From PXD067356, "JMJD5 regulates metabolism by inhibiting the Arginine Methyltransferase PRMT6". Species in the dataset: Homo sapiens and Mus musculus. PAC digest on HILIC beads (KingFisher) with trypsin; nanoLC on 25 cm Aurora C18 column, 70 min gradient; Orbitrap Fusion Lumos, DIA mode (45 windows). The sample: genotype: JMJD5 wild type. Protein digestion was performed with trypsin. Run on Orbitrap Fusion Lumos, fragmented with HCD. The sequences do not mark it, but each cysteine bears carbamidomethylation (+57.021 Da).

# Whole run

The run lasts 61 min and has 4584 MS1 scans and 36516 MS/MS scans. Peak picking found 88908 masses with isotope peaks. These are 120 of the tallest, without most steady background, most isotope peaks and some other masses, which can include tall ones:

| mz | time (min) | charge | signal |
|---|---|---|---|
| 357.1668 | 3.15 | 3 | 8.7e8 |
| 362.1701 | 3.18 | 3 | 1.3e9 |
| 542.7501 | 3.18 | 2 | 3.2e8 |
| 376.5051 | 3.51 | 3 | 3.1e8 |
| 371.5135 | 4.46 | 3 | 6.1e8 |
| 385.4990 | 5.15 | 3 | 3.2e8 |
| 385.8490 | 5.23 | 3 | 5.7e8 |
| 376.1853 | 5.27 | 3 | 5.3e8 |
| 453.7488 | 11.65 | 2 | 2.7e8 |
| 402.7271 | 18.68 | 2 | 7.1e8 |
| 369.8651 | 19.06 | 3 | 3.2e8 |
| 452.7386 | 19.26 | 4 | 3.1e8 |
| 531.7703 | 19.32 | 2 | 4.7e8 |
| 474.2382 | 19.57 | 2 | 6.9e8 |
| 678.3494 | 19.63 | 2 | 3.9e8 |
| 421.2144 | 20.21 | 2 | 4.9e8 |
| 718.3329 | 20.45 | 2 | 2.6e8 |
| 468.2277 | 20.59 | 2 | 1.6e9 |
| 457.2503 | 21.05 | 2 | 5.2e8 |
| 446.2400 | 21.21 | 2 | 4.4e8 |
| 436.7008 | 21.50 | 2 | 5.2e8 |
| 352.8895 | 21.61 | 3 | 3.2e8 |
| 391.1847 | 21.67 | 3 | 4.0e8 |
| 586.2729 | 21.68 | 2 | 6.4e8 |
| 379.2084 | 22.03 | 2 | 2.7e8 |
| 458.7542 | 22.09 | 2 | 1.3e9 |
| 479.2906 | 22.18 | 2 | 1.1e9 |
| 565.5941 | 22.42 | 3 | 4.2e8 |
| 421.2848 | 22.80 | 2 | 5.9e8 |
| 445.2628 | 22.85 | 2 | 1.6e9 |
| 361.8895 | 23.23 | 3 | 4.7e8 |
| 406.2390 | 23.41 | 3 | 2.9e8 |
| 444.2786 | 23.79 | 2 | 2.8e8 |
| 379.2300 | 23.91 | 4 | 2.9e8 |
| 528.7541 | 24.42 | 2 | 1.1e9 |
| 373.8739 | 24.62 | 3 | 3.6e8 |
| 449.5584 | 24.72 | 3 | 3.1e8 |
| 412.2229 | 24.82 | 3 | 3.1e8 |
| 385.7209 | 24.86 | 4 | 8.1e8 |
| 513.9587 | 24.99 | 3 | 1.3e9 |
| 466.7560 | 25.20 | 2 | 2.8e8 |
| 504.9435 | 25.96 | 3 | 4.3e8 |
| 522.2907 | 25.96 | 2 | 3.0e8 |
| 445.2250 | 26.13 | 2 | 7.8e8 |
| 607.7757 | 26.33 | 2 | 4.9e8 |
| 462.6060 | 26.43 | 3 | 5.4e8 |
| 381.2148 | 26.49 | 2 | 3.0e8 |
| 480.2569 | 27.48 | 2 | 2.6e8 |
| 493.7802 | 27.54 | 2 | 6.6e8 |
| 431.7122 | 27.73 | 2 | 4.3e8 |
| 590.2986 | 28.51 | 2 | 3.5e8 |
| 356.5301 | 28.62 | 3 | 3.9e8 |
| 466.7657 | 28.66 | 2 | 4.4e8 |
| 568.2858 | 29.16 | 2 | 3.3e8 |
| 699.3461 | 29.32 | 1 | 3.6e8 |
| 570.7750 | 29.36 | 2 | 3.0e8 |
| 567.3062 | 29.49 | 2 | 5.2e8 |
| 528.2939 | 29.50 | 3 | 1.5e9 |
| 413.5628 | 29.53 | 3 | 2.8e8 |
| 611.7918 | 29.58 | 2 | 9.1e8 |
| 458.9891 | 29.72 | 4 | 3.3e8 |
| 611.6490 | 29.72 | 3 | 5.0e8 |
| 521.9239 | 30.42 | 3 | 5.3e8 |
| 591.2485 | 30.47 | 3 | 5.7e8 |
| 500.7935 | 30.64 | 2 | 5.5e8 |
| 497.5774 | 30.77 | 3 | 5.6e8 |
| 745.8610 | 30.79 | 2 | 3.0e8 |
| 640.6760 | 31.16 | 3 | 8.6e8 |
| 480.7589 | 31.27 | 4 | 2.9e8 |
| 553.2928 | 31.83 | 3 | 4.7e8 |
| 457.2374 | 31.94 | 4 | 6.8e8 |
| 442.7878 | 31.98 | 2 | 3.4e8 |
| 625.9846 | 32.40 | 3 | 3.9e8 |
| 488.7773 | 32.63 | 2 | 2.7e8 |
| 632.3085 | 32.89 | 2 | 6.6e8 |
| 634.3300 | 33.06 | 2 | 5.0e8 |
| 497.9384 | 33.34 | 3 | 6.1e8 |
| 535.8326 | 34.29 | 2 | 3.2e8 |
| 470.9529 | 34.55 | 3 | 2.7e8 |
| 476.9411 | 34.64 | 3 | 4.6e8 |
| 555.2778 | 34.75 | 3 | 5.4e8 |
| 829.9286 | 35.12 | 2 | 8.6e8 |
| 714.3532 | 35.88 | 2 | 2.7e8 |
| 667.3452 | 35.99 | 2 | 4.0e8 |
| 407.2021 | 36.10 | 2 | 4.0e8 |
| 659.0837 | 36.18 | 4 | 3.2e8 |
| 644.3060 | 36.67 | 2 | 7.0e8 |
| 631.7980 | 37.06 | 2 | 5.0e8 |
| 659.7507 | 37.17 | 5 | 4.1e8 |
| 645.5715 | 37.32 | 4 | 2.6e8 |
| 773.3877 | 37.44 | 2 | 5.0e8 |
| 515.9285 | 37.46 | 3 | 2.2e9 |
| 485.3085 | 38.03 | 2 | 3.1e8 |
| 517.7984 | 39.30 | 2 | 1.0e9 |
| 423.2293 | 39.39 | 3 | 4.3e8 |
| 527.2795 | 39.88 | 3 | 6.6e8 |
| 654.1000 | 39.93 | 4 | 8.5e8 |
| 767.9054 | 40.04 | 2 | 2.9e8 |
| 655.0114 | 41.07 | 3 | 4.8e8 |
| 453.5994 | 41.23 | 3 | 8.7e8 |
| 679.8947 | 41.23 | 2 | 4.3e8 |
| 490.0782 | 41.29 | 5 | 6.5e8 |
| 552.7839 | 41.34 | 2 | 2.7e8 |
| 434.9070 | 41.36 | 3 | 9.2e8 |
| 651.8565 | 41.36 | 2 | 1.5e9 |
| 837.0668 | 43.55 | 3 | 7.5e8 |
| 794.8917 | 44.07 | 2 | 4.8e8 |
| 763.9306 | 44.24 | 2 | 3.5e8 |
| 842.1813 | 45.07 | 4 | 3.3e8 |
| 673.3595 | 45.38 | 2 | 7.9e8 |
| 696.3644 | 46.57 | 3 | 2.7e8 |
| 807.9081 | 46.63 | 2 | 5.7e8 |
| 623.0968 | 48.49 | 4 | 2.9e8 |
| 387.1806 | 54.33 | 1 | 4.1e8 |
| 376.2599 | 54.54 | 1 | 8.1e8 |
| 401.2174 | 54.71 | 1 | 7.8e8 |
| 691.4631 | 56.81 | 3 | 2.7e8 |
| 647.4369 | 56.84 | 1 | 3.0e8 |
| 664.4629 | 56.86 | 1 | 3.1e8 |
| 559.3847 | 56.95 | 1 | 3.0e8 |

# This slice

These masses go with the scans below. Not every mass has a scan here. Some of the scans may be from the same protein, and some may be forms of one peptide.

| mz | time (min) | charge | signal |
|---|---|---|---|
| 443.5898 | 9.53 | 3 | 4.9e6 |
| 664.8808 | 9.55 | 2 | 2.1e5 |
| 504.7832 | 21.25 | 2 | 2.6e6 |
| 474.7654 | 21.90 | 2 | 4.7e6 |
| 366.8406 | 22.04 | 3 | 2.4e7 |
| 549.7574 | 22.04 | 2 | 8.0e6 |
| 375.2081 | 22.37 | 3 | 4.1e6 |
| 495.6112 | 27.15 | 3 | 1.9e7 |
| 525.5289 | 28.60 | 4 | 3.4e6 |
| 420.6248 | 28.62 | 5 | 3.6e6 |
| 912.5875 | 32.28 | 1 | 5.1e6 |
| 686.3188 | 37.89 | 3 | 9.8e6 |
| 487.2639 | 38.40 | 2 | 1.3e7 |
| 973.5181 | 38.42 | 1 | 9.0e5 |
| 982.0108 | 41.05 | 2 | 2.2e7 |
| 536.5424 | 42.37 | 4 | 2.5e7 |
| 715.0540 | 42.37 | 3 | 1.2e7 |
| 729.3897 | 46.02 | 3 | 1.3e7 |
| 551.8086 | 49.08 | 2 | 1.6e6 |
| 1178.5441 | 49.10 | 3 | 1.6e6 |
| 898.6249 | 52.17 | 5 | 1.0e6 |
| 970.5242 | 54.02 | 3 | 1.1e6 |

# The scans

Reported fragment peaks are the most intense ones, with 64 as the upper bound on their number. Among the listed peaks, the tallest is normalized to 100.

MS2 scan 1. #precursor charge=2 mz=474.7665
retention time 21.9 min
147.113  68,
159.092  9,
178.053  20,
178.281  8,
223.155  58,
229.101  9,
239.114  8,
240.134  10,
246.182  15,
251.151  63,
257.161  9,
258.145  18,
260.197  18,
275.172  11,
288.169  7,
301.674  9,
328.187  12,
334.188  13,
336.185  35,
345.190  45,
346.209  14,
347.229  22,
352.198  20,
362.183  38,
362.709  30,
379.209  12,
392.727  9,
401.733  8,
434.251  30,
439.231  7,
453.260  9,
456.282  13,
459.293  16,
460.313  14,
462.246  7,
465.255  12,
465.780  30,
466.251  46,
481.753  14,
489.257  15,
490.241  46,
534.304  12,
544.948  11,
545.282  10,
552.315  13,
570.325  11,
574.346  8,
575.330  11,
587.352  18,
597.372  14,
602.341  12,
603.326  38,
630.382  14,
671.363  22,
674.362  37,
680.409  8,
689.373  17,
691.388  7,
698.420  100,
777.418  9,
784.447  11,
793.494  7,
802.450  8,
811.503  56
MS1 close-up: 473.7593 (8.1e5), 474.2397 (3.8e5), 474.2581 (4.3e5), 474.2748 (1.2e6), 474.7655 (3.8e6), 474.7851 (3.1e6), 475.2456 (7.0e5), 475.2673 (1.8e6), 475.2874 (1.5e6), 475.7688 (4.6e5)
Assignment: (pyro)-QIHQIAQK
Conf.: 0.99
Annotated peaks: 147.11 y(1) | 257.16 y(2)-H2O | 258.15 y(2)-NH3 | 275.17 y(2) | 334.19 a(3) | 346.21 y(3) | 362.18 b(3) | 362.71 y(6)²⁺ | 379.21 internal-IHQ | 459.29 y(4) | 462.25 a(4) | 466.25 parent-NH3²⁺ | 490.24 b(4) | 570.33 y(5)-NH3 | 575.33 a(5) | 587.35 y(5) | 603.33 b(5) | 674.36 b(6)
Probably mixed in: HLTHLSLK/2 at m/z 474.79, with 251.15 b(2) | 260.20 y(2) | 347.23 y(3) | 352.20 b(3) | 460.31 y(4) | 489.26 b(4) | 597.37 y(5) | 602.34 b(5) | 689.37 b(6) | 698.42 y(6) | 811.50 y(7)

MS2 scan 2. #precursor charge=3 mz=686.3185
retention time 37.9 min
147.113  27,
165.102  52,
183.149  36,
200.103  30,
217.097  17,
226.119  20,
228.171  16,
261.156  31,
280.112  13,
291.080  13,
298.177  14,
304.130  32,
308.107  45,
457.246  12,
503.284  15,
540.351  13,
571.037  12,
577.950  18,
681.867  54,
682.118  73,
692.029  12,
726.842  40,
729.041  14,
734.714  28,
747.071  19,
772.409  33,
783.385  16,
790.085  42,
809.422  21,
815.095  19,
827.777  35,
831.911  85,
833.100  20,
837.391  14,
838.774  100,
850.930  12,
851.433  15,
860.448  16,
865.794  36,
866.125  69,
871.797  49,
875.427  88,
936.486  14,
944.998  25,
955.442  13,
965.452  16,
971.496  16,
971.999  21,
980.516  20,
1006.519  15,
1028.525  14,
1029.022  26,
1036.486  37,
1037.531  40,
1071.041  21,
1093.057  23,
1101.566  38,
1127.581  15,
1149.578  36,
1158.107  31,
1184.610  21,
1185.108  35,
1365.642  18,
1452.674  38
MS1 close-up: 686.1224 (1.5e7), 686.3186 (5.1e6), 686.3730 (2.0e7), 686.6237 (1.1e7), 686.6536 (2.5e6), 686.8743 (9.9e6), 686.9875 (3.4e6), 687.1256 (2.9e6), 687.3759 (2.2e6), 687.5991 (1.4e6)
Assignment: FCSPISSELAQNHEFYK
Conf.: 0.99
Annotated peaks: 147.11 y(1) | 280.11 a(2) | 298.18 internal-SPI | 308.11 b(2) | 457.25 y(3) | 726.84 y(12)²⁺ | 783.39 y(13)²⁺ | 831.91 y(14)²⁺ | 837.39 y(6) | 875.43 y(15)²⁺ | 955.44 y(16)²⁺ | 965.45 y(7) | 1036.49 y(8) | 1149.58 y(9) | 1365.64 y(11) | 1452.67 y(12)

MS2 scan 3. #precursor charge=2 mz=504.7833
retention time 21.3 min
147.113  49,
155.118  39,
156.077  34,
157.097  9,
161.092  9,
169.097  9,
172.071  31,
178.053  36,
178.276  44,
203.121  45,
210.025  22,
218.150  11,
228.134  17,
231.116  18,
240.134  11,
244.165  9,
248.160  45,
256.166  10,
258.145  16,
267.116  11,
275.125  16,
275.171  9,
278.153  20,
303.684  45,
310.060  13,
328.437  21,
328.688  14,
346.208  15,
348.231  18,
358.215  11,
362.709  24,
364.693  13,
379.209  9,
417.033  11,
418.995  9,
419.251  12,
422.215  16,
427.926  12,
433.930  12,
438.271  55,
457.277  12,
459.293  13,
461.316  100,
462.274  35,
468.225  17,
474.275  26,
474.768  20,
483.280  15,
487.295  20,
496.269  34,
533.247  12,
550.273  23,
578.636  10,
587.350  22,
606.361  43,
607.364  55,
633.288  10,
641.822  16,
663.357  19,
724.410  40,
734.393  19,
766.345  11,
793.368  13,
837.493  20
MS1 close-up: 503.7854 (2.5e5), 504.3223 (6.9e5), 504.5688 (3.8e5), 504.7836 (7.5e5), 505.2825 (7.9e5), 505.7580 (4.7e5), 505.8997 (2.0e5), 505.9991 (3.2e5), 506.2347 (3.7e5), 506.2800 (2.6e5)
Relative to scan 1, the neutral mass is about 60.03 Da heavier. Recurring here: that scan's y(1), y(2), y(3), y(4), y(5) and y(6)²⁺. Shifted by that mass: scan 1's b(3) to 422.22, b(4) to 550.27, b(5) to 663.36, b(6) to 734.39.
Assignment: (carb)-QIHQIAQK
Conf.: 0.85
Annotated peaks: 147.11 y(1) | 172.07 b(1) | 258.15 y(2)-NH3 | 275.17 y(2) | 346.21 y(3) | 362.71 y(6)²⁺ | 379.21 internal-IHQ | 419.25 y(7)²⁺ | 422.22 b(3) | 459.29 y(4) | 496.27 parent-NH3²⁺ | 533.25 b(4)-NH3 | 550.27 b(4) | 587.35 y(5) | 663.36 b(5) | 724.41 y(6) | 734.39 b(6) | 837.49 y(7)

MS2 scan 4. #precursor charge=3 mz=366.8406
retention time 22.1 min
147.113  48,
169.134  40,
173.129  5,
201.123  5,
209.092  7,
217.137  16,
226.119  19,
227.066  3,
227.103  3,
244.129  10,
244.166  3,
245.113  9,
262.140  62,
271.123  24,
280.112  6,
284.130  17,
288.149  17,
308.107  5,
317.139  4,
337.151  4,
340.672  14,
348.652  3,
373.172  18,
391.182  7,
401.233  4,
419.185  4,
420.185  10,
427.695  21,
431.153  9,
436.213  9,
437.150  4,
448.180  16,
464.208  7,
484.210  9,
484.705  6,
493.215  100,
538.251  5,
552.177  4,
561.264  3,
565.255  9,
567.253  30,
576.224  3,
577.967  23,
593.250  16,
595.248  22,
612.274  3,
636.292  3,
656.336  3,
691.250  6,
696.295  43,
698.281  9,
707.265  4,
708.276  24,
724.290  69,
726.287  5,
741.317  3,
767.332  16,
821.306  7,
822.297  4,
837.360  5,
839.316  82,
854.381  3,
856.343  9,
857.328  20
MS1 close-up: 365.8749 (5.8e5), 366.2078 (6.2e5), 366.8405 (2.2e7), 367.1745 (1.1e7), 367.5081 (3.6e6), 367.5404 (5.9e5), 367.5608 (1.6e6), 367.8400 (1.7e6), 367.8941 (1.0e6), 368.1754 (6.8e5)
Assignment: LMRCFEDK
Conf.: 0.99
Annotated peaks: 147.11 y(1) | 201.12 b(3)²⁺ | 217.14 a(2) | 244.13 y(2)-H2O | 245.11 y(2)-NH3 | 262.14 y(2) | 373.17 y(3)-H2O | 391.18 y(3) | 401.23 b(3) | 427.70 y(6)²⁺ | 437.15 internal-CFE | 448.18 internal-MRC | 464.21 internal-RCF | 484.21 y(7)-H2O²⁺ | 484.71 y(7)-NH3²⁺ | 493.22 y(7)²⁺ | 538.25 y(4) | 552.18 internal-CFED | 561.26 b(4) | 593.25 internal-RCFE | 595.25 internal-MRCF | 698.28 y(5) | 854.38 y(6)

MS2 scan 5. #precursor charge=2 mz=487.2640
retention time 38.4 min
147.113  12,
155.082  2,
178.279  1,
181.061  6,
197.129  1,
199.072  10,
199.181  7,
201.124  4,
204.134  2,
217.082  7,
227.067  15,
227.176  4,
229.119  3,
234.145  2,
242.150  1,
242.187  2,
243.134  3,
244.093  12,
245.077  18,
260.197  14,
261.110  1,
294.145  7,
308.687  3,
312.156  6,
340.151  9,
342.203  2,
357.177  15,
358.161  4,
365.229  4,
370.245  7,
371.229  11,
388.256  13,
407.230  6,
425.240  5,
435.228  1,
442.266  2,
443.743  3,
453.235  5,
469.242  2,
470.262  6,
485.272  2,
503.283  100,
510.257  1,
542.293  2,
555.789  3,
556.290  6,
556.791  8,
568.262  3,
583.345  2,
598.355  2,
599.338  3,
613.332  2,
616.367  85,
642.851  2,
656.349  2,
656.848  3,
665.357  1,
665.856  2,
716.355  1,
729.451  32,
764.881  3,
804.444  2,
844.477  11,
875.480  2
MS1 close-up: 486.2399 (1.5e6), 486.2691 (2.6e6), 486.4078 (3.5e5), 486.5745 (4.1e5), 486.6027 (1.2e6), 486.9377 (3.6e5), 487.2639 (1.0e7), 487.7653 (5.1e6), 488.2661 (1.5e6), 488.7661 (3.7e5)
Assignment: EDLLDQLK
Conf.: 0.99
Annotated peaks: 147.11 y(1) | 199.18 internal-LL-CO | 201.12 internal-DL-CO | 217.08 a(2) | 227.07 b(2)-H2O | 227.18 internal-LL | 229.12 internal-DL | 242.15 internal-QL | 242.19 y(2)-H2O | 244.09 internal-DQ | 245.08 b(2) | 260.20 y(2) | 308.69 y(5)²⁺ | 340.15 b(3)-H2O | 342.20 internal-DLL | 357.18 internal-LDQ | 358.16 b(3) | 365.23 y(6)²⁺ | 370.25 y(3)-H2O | 371.23 y(3)-NH3 | 388.26 y(3) | 453.24 b(4)-H2O | 470.26 internal-LLDQ | 485.27 y(4)-H2O | 503.28 y(4) | 568.26 b(5)-H2O | 598.36 y(5)-H2O | 599.34 y(5)-NH3 | 616.37 y(5) | 729.45 y(6) | 844.48 y(7)

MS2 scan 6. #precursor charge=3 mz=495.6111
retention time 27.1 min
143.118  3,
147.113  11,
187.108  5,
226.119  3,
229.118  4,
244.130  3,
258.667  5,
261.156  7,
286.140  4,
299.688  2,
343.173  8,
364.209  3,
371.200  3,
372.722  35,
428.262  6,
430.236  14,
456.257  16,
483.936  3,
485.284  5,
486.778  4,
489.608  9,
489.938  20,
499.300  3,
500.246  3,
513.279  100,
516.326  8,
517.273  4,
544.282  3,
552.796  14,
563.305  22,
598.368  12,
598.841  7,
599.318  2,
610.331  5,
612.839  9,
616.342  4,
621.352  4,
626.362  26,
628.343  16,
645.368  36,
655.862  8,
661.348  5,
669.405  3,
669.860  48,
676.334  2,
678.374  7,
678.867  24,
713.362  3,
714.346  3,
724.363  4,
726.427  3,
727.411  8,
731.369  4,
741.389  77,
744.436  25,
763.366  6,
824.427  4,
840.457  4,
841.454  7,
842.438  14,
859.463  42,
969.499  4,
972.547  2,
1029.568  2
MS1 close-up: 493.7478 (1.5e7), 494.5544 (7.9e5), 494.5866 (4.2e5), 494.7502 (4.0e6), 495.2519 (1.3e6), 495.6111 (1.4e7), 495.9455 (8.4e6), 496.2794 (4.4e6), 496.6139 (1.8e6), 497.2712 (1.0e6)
Assignment: REGLGLDVERVNK
Conf.: 0.99
Annotated peaks: 147.11 y(1) | 229.12 internal-LD | 244.13 y(2)-NH3 | 258.67 y(4)²⁺ | 261.16 y(2) | 286.14 internal-GLD | 343.17 b(3) | 364.21 y(6)-NH3²⁺ | 371.20 b(7)²⁺ | 372.72 y(6)²⁺ | 428.26 a(4) | 430.24 y(7)²⁺ | 456.26 b(4) | 485.28 a(5) | 486.78 y(8)²⁺ | 489.61 parent-H2O³⁺ | 489.94 parent-NH3³⁺ | 499.30 y(4)-NH3 | 500.25 internal-DVER | 513.28 b(5) | 516.33 y(4) | 563.31 b(10)²⁺ | 598.37 a(6) | 612.84 b(11)²⁺ | 626.36 b(6) | 628.34 y(5)-NH3 | 645.37 y(5) | 655.86 y(12)-H2O²⁺ | 661.35 b(12)-NH3²⁺ | 669.86 b(12)²⁺ | 724.36 b(7)-NH3 | 726.43 y(6)-H2O | 727.41 y(6)-NH3 | 741.39 b(7) | 744.44 y(6) | 840.46 b(8) | 841.45 y(7)-H2O | 842.44 y(7)-NH3 | 859.46 y(7) | 969.50 b(9) | 972.55 y(8) | 1029.57 y(9)

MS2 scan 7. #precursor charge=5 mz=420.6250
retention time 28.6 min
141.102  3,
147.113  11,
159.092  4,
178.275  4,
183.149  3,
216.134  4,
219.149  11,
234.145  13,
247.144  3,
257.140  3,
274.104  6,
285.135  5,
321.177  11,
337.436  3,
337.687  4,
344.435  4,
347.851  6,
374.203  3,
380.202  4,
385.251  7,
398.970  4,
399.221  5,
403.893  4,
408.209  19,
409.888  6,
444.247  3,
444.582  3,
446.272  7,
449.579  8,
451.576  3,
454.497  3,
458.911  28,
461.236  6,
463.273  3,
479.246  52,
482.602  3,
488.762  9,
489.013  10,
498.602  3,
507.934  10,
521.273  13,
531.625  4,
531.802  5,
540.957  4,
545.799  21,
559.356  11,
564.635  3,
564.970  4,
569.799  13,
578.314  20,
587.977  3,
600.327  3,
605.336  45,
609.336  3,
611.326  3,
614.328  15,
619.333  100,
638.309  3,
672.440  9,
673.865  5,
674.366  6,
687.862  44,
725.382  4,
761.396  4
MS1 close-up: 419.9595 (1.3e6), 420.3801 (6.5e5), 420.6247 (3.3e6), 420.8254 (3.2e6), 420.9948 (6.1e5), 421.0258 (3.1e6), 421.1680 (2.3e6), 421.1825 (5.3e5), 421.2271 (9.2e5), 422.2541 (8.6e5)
Assignment: FHARPRFEPVHFVASSSK
Conf.: 0.99
Annotated peaks: 147.11 y(1) | 216.13 y(2)-H2O | 219.15 internal-FV-CO | 234.15 y(2) | 247.14 internal-FV | 257.14 a(2) | 285.14 b(2) | 321.18 y(3) | 347.85 b(8)³⁺ | 380.20 b(9)³⁺ | 408.21 y(4) | 458.91 b(11)³⁺ | 461.24 y(5)-H2O | 479.25 y(5) | 507.93 b(12)³⁺ | 521.27 b(8)²⁺ | 540.96 b(13)³⁺ | 564.64 b(14)³⁺ | 564.97 b(14)³⁺ M+1 | 569.80 b(9)²⁺ | 578.31 y(6) | 619.33 b(10)²⁺ | 687.86 b(11)²⁺ | 725.38 y(7) | 761.40 b(12)²⁺

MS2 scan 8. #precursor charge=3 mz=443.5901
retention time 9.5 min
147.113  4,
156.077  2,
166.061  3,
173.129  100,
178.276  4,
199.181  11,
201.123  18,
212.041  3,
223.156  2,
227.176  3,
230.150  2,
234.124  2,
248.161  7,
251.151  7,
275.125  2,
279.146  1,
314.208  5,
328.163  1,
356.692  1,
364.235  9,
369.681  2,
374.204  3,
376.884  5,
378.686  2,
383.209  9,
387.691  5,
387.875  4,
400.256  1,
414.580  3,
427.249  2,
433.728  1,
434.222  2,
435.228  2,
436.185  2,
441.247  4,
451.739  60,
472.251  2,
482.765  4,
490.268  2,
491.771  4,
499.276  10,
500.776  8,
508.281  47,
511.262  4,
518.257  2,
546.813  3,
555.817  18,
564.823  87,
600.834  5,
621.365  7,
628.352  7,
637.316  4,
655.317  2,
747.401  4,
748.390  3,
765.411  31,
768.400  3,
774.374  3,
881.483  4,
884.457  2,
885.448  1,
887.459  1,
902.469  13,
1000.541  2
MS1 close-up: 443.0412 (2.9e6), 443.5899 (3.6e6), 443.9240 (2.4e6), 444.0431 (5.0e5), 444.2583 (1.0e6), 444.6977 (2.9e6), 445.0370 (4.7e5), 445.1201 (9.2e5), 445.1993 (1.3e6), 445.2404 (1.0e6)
Assignment: SLIIHHRSHTK
Conf.: 0.99
Annotated peaks: 147.11 y(1) | 173.13 a(2) | 199.18 internal-LI-CO | 201.12 b(2) | 223.16 internal-IH-CO | 227.18 internal-LI | 230.15 y(2)-H2O | 248.16 y(2) | 251.15 internal-IH | 275.13 internal-HH | 314.21 b(3) | 364.24 internal-IIH | 374.20 y(6)-H2O²⁺ | 376.88 y(9)³⁺ | 383.21 y(6)²⁺ | 414.58 y(10)³⁺ | 451.74 y(7)²⁺ | 472.25 y(4) | 499.28 y(8)-H2O²⁺ | 508.28 y(8)²⁺ | 518.26 internal-HHRS | 555.82 y(9)-H2O²⁺ | 564.82 y(9)²⁺ | 621.37 y(10)²⁺ | 628.35 y(5) | 747.40 y(6)-H2O | 748.39 y(6)-NH3 | 765.41 y(6) | 884.46 y(7)-H2O | 885.45 y(7)-NH3 | 902.47 y(7)

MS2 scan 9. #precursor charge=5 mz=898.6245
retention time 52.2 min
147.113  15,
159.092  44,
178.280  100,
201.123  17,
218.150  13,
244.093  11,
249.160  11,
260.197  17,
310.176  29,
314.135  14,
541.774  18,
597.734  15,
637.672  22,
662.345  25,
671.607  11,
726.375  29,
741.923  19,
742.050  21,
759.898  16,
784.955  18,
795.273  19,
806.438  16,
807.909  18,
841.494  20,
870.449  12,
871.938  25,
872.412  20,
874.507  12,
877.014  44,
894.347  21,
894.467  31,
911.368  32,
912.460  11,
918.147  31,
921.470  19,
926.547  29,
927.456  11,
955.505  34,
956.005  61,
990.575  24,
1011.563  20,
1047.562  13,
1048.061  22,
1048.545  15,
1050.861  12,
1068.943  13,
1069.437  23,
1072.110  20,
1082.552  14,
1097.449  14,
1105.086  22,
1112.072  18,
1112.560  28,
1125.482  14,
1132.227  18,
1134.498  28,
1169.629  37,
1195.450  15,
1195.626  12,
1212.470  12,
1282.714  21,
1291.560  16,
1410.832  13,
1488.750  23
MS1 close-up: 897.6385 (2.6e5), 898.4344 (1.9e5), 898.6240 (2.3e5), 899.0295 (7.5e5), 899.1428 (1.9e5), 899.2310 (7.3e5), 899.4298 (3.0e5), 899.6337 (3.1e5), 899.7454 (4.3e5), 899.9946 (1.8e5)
Assignment: QEEHQCVWDQQDLADRDIPTDPNSESLISAHDILSWIK
Conf.: 0.90
Annotated peaks: 147.11 y(1) | 159.09 imm W | 260.20 y(2) | 314.14 internal-PTD | 597.73 b(9)-H2O²⁺ | 741.92 y(13)²⁺ | 795.27 b(6)-NH3 | 806.44 y(14)²⁺ | 874.51 y(7) | 894.35 b(7)-NH3 | 911.37 b(7) | 955.51 y(17)²⁺ | 956.01 y(17)²⁺ M+1 | 1011.56 y(8) | 1068.94 b(17)-NH3²⁺ | 1069.44 b(17)-NH3²⁺ M+1 | 1097.45 b(8) | 1112.07 y(20)²⁺ | 1125.48 b(18)-NH3²⁺ | 1169.63 y(10) | 1195.45 b(9)-NH3 | 1212.47 b(9) | 1282.71 y(11)

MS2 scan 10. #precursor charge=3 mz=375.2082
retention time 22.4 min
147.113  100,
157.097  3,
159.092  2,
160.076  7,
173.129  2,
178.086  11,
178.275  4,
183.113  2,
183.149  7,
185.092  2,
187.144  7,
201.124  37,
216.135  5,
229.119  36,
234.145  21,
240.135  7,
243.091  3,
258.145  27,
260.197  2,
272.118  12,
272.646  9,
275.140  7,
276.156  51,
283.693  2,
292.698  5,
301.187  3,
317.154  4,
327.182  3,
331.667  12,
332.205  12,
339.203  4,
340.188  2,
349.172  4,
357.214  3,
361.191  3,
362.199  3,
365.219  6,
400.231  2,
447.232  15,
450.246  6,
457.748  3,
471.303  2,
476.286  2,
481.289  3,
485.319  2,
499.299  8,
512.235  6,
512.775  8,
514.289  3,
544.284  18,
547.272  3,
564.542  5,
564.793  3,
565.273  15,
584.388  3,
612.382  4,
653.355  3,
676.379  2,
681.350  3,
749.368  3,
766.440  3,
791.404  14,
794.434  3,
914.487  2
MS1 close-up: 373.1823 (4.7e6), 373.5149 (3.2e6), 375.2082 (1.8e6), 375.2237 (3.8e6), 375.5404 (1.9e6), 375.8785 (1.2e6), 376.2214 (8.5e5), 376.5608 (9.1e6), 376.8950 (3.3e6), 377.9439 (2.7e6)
Assignment: VGRVSIYDSK
Conf.: 0.99
Annotated peaks: 147.11 y(1) | 157.10 b(2) | 216.14 y(2)-H2O | 234.15 y(2) | 349.17 y(3) | 400.23 internal-GRVS | 471.30 a(5) | 481.29 b(5)-H2O | 499.30 b(5) | 512.24 y(4) | 512.78 y(9)²⁺ | 584.39 a(6) | 612.38 b(6)

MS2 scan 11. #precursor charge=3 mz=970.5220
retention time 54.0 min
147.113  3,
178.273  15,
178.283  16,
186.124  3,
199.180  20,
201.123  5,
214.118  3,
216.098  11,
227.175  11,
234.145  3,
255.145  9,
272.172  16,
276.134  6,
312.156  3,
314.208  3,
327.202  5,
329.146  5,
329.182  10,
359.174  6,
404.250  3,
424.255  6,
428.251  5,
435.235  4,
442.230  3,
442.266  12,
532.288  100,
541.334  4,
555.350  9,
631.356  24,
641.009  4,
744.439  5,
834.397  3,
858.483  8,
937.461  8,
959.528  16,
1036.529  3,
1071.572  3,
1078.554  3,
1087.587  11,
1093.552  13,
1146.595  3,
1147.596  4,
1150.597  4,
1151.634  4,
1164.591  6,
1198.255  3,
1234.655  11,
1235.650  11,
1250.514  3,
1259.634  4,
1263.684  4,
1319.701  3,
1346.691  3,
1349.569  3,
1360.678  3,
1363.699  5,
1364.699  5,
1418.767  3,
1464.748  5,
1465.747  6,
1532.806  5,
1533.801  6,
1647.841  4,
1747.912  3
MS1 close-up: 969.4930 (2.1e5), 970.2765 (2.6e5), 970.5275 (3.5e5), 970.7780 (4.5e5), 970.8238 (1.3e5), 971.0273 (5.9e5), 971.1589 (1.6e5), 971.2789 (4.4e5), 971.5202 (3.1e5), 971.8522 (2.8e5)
Assignment: unknown
A peptide near this m/z would explain some peaks: LISQIVSSITASLRFDGALNVDLTEFQTNLVPYPR/4 at m/z 970.27, with 227.18 b(2) | 272.17 y(2) | 314.21 b(3) | 435.24 y(3) | 442.27 b(4) | 532.29 y(4) | 555.35 b(5) | 631.36 y(5) | 744.44 y(6) | 858.48 y(7) | 959.53 y(8) | 1087.59 y(9) | 1234.66 y(10) | 1363.70 y(11) | 1464.75 y(12)

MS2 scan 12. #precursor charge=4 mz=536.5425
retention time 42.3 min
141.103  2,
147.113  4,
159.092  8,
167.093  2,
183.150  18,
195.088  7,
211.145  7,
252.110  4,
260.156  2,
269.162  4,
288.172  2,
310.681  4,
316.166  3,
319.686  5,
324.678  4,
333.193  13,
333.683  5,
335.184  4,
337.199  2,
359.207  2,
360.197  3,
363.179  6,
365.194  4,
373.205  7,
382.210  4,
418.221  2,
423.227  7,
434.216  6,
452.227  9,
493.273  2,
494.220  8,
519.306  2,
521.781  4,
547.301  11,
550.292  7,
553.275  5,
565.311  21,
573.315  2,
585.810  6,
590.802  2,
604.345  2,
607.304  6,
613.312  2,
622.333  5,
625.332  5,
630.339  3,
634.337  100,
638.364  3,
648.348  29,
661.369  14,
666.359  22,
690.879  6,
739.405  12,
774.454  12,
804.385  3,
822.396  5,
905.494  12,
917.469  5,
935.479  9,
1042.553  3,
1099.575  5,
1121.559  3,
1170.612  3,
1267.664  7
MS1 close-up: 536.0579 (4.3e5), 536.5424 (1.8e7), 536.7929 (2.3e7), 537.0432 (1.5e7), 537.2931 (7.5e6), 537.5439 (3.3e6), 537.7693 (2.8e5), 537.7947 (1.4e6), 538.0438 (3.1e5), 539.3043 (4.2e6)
Assignment: GHGLSITPLPAGHMIGGTIWK
Conf.: 0.99
Annotated peaks: 147.11 y(1) | 159.09 imm W | 167.09 a(2) | 183.15 internal-PL-CO | 195.09 b(2) | 211.15 internal-PL | 252.11 b(3) | 316.17 y(2)-NH3 | 324.68 b(7)-H2O²⁺ | 333.19 y(2) | 333.68 b(7)²⁺ | 337.20 a(4) | 363.18 internal-PAGH | 365.19 b(4) | 373.21 b(8)-H2O²⁺ | 382.21 b(8)²⁺ | 423.23 y(12)³⁺ | 434.22 b(5)-H2O | 452.23 b(5) | 493.27 y(14)³⁺ | 494.22 internal-PAGHM | 521.78 y(9)²⁺ | 547.30 b(6)-H2O | 550.29 y(10)²⁺ | 565.31 b(6) | 573.32 internal-PLPAGH | 585.81 y(11)²⁺ | 604.35 y(5) | 607.30 internal-PAGHMI | 625.33 y(12)-H2O²⁺ | 634.34 y(12)²⁺ | 638.36 a(7) | 648.35 b(7)-H2O | 661.37 y(6) | 666.36 b(7) | 690.88 y(13)²⁺ | 739.41 y(14)²⁺ | 774.45 y(7) | 905.49 y(8) | 1042.55 y(9) | 1099.58 y(10) | 1170.61 y(11) | 1267.66 y(12)

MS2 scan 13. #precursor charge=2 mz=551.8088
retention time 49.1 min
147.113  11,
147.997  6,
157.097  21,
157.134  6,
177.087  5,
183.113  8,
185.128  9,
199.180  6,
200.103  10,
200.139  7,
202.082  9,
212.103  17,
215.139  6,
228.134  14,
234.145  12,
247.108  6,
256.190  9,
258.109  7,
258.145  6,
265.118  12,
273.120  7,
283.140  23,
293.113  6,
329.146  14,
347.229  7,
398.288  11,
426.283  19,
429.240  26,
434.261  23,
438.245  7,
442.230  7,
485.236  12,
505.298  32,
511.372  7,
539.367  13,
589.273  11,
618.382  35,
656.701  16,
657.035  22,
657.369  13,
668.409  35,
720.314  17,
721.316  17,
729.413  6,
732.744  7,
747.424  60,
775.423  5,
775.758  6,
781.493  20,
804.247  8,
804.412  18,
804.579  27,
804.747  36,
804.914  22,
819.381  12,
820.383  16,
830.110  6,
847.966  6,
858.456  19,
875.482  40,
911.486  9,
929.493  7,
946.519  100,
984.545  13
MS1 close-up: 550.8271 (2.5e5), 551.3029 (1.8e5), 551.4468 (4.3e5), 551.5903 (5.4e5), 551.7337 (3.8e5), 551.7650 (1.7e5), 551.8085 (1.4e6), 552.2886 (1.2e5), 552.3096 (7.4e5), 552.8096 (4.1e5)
Assignment: (carb)-IAQEIASLSK
Conf.: 0.85
Annotated peaks: 147.11 y(1) | 157.10 b(1) | 157.13 internal-IA-CO | 185.13 internal-IA | 200.10 internal-AQ | 200.14 a(2) | 228.13 b(2) | 234.15 y(2) | 258.11 internal-QE | 329.15 internal-AQE | 347.23 y(3) | 429.24 y(8)-H2O²⁺ | 434.26 y(4) | 438.25 y(8)²⁺ | 442.23 internal-AQEI | 485.24 b(4) | 505.30 y(5) | 618.38 y(6) | 729.41 y(7)-H2O | 747.42 y(7) | 858.46 y(8)-NH3 | 875.48 y(8) | 929.49 y(9)-NH3 | 946.52 y(9)

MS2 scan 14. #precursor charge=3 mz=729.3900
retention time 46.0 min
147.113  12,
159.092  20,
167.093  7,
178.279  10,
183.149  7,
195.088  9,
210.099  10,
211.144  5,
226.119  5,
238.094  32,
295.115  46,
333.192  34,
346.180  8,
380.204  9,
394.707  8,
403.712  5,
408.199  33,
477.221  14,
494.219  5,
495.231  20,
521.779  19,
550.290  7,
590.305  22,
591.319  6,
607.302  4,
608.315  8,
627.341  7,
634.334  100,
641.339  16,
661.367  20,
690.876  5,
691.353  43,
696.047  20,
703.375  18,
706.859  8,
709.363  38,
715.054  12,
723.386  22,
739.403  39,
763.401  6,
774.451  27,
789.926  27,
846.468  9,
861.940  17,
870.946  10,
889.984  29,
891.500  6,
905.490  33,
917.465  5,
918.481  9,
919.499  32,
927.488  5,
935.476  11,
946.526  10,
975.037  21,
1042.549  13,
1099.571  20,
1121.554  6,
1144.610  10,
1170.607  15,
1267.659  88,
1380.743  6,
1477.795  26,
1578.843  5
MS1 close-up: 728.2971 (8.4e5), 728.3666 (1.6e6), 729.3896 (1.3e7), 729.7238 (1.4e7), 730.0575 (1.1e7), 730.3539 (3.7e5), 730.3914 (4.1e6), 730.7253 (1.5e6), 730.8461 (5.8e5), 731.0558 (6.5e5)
Against scan 12, this peptide measures about 43.01 Da heavier. The peaks in common include scan 12's y(9)²⁺, y(10), y(10)²⁺, y(11), y(12), y(12)²⁺, y(13)²⁺ and y(14)²⁺. Moved by the same mass: scan 12's b(2) to 238.09, b(3) to 295.12, b(4) to 408.20, b(5) to 495.23, b(6) to 608.32.
Assignment: (carb)-GHGLSITPLPAGHMIGGTIWK
Conf.: 0.85
Annotated peaks: 147.11 y(1) | 159.09 imm W | 167.09 internal-HG-CO | 183.15 internal-PL-CO | 195.09 internal-HG | 210.10 a(2) | 211.14 internal-PL | 226.12 internal-PAG | 238.09 b(2) | 295.12 b(3) | 333.19 y(2) | 346.18 b(7)-H2O²⁺ | 380.20 a(4) | 394.71 b(8)-H2O²⁺ | 403.71 b(8)²⁺ | 408.20 b(4) | 477.22 b(5)-H2O | 494.22 internal-PAGHM | 495.23 b(5) | 521.78 y(9)²⁺ | 550.29 y(10)²⁺ | 590.31 b(6)-H2O | 607.30 internal-PAGHMI | 608.32 b(6) | 634.33 y(12)²⁺ | 641.34 b(13)²⁺ | 661.37 y(6) | 690.88 y(13)²⁺ | 691.35 b(7)-H2O | 696.05 y(20)³⁺ | 706.86 b(14)²⁺ | 709.36 b(7) | 723.39 parent-H2O³⁺ | 739.40 y(14)²⁺ | 763.40 b(15)²⁺ | 774.45 y(7) | 789.93 y(15)²⁺ | 846.47 y(16)²⁺ | 861.94 b(18)-H2O²⁺ | 870.95 b(18)²⁺ | 889.98 y(17)²⁺ | 891.50 a(9) | 905.49 y(8) | 918.48 b(19)-H2O²⁺ | 919.50 b(9) | 927.49 b(19)²⁺ | 946.53 y(18)²⁺ | 975.04 y(19)²⁺ | 1042.55 y(9) | 1099.57 y(10) | 1144.61 b(12) | 1170.61 y(11) | 1267.66 y(12) | 1380.74 y(13) | 1477.80 y(14) | 1578.84 y(15)

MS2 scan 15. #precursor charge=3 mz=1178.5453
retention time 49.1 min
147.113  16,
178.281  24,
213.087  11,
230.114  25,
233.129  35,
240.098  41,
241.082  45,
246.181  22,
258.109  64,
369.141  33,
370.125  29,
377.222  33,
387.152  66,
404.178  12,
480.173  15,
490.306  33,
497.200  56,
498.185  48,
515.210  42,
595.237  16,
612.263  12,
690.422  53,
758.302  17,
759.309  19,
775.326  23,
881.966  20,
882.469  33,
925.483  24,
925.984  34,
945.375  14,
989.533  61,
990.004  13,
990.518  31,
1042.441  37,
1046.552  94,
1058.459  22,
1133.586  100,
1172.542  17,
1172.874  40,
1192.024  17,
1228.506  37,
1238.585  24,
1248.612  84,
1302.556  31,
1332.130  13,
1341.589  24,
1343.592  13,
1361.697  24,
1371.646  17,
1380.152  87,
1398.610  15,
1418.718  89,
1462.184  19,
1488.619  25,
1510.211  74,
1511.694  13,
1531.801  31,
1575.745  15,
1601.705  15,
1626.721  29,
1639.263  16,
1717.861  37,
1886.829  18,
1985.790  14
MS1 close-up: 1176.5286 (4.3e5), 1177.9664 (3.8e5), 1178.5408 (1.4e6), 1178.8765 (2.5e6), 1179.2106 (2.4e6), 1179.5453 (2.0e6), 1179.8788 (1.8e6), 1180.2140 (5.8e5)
Assignment: QEEQPYPWGPRDSMDGELGLDSGPSDSLLMVK
Conf.: 0.99
Annotated peaks: 147.11 y(1) | 230.11 a(2) | 240.10 b(2)-H2O | 241.08 b(2)-NH3 | 246.18 y(2) | 258.11 b(2) | 369.14 b(3)-H2O | 370.13 b(3)-NH3 | 377.22 y(3) | 387.15 b(3) | 490.31 y(4) | 497.20 b(4)-H2O | 498.19 b(4)-NH3 | 515.21 b(4) | 595.24 b(5)-NH3 | 612.26 b(5) | 690.42 y(6) | 758.30 b(6)-NH3 | 775.33 b(6) | 989.53 y(9) | 1046.55 y(10) | 1058.46 b(8) | 1133.59 y(11) | 1172.54 parent-H2O³⁺ | 1172.87 parent-NH3³⁺ | 1192.02 b(21)-H2O²⁺ | 1238.59 y(24)²⁺ | 1248.61 y(12) | 1361.70 y(13) | 1371.65 y(26)-NH3²⁺ | 1380.15 y(26)²⁺ | 1418.72 y(14) | 1510.21 y(28)²⁺ | 1531.80 y(15) | 1717.86 y(17) | 1985.79 b(17)-NH3

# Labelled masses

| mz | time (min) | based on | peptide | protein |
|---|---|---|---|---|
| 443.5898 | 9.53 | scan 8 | SLIIHHRSHTK | ZNF282 |
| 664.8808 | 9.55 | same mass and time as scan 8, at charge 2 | SLIIHHRSHTK | ZNF282 |
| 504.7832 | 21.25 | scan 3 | (carb)-QIHQIAQK | NKRF |
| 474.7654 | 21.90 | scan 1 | (pyro)-QIHQIAQK | NKRF |
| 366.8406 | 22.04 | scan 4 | LMRCFEDK | CPSF2 |
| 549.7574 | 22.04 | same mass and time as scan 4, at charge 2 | LMRCFEDK | CPSF2 |
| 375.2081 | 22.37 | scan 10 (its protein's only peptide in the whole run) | VGRVSIYDSK | ADAR (rests on one peptide) |
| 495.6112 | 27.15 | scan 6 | REGLGLDVERVNK | NKRF |
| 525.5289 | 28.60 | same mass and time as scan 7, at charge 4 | FHARPRFEPVHFVASSSK | NKRF |
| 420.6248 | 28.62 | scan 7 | FHARPRFEPVHFVASSSK | NKRF |
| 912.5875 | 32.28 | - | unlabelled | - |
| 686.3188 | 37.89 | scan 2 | FCSPISSELAQNHEFYK | FOXP4 |
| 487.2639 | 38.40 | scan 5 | EDLLDQLK | NKRF |
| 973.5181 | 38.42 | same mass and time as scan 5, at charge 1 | EDLLDQLK | NKRF |
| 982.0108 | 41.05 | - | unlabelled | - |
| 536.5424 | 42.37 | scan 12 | GHGLSITPLPAGHMIGGTIWK | CPSF2 |
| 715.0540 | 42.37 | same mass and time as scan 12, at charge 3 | GHGLSITPLPAGHMIGGTIWK | CPSF2 |
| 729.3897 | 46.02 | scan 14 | (carb)-GHGLSITPLPAGHMIGGTIWK | CPSF2 |
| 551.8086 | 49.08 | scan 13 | (carb)-IAQEIASLSK | RALBP1 |
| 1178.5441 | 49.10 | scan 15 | QEEQPYPWGPRDSMDGELGLDSGPSDSLLMVK | ZNF282 |
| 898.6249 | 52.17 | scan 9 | QEEHQCVWDQQDLADRDIPTDPNSESLISAHDILSWIK | ZNF282 |
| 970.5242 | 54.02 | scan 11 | unlabelled | - |

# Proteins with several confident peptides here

- Scans 1, 3, 5, 6 and 7: 4 peptides of NF-kappa-B-repressing factor (NKRF, O15226). These scans cover residues 51-68, 588-600, 635-642 and 667-674 of its 690 residues.
- Scans 4, 12 and 14: 2 peptides of Cleavage and polyadenylation specificity factor subunit 2 (CPSF2, Q9P2I0). These scans cover residues 141-161 and 291-298 of its 782 residues.
- Scans 8, 9 and 15: 3 peptides of Zinc finger protein 282 (ZNF282, Q9UDV7). These scans cover residues 332-401 and 532-542 of its 671 residues.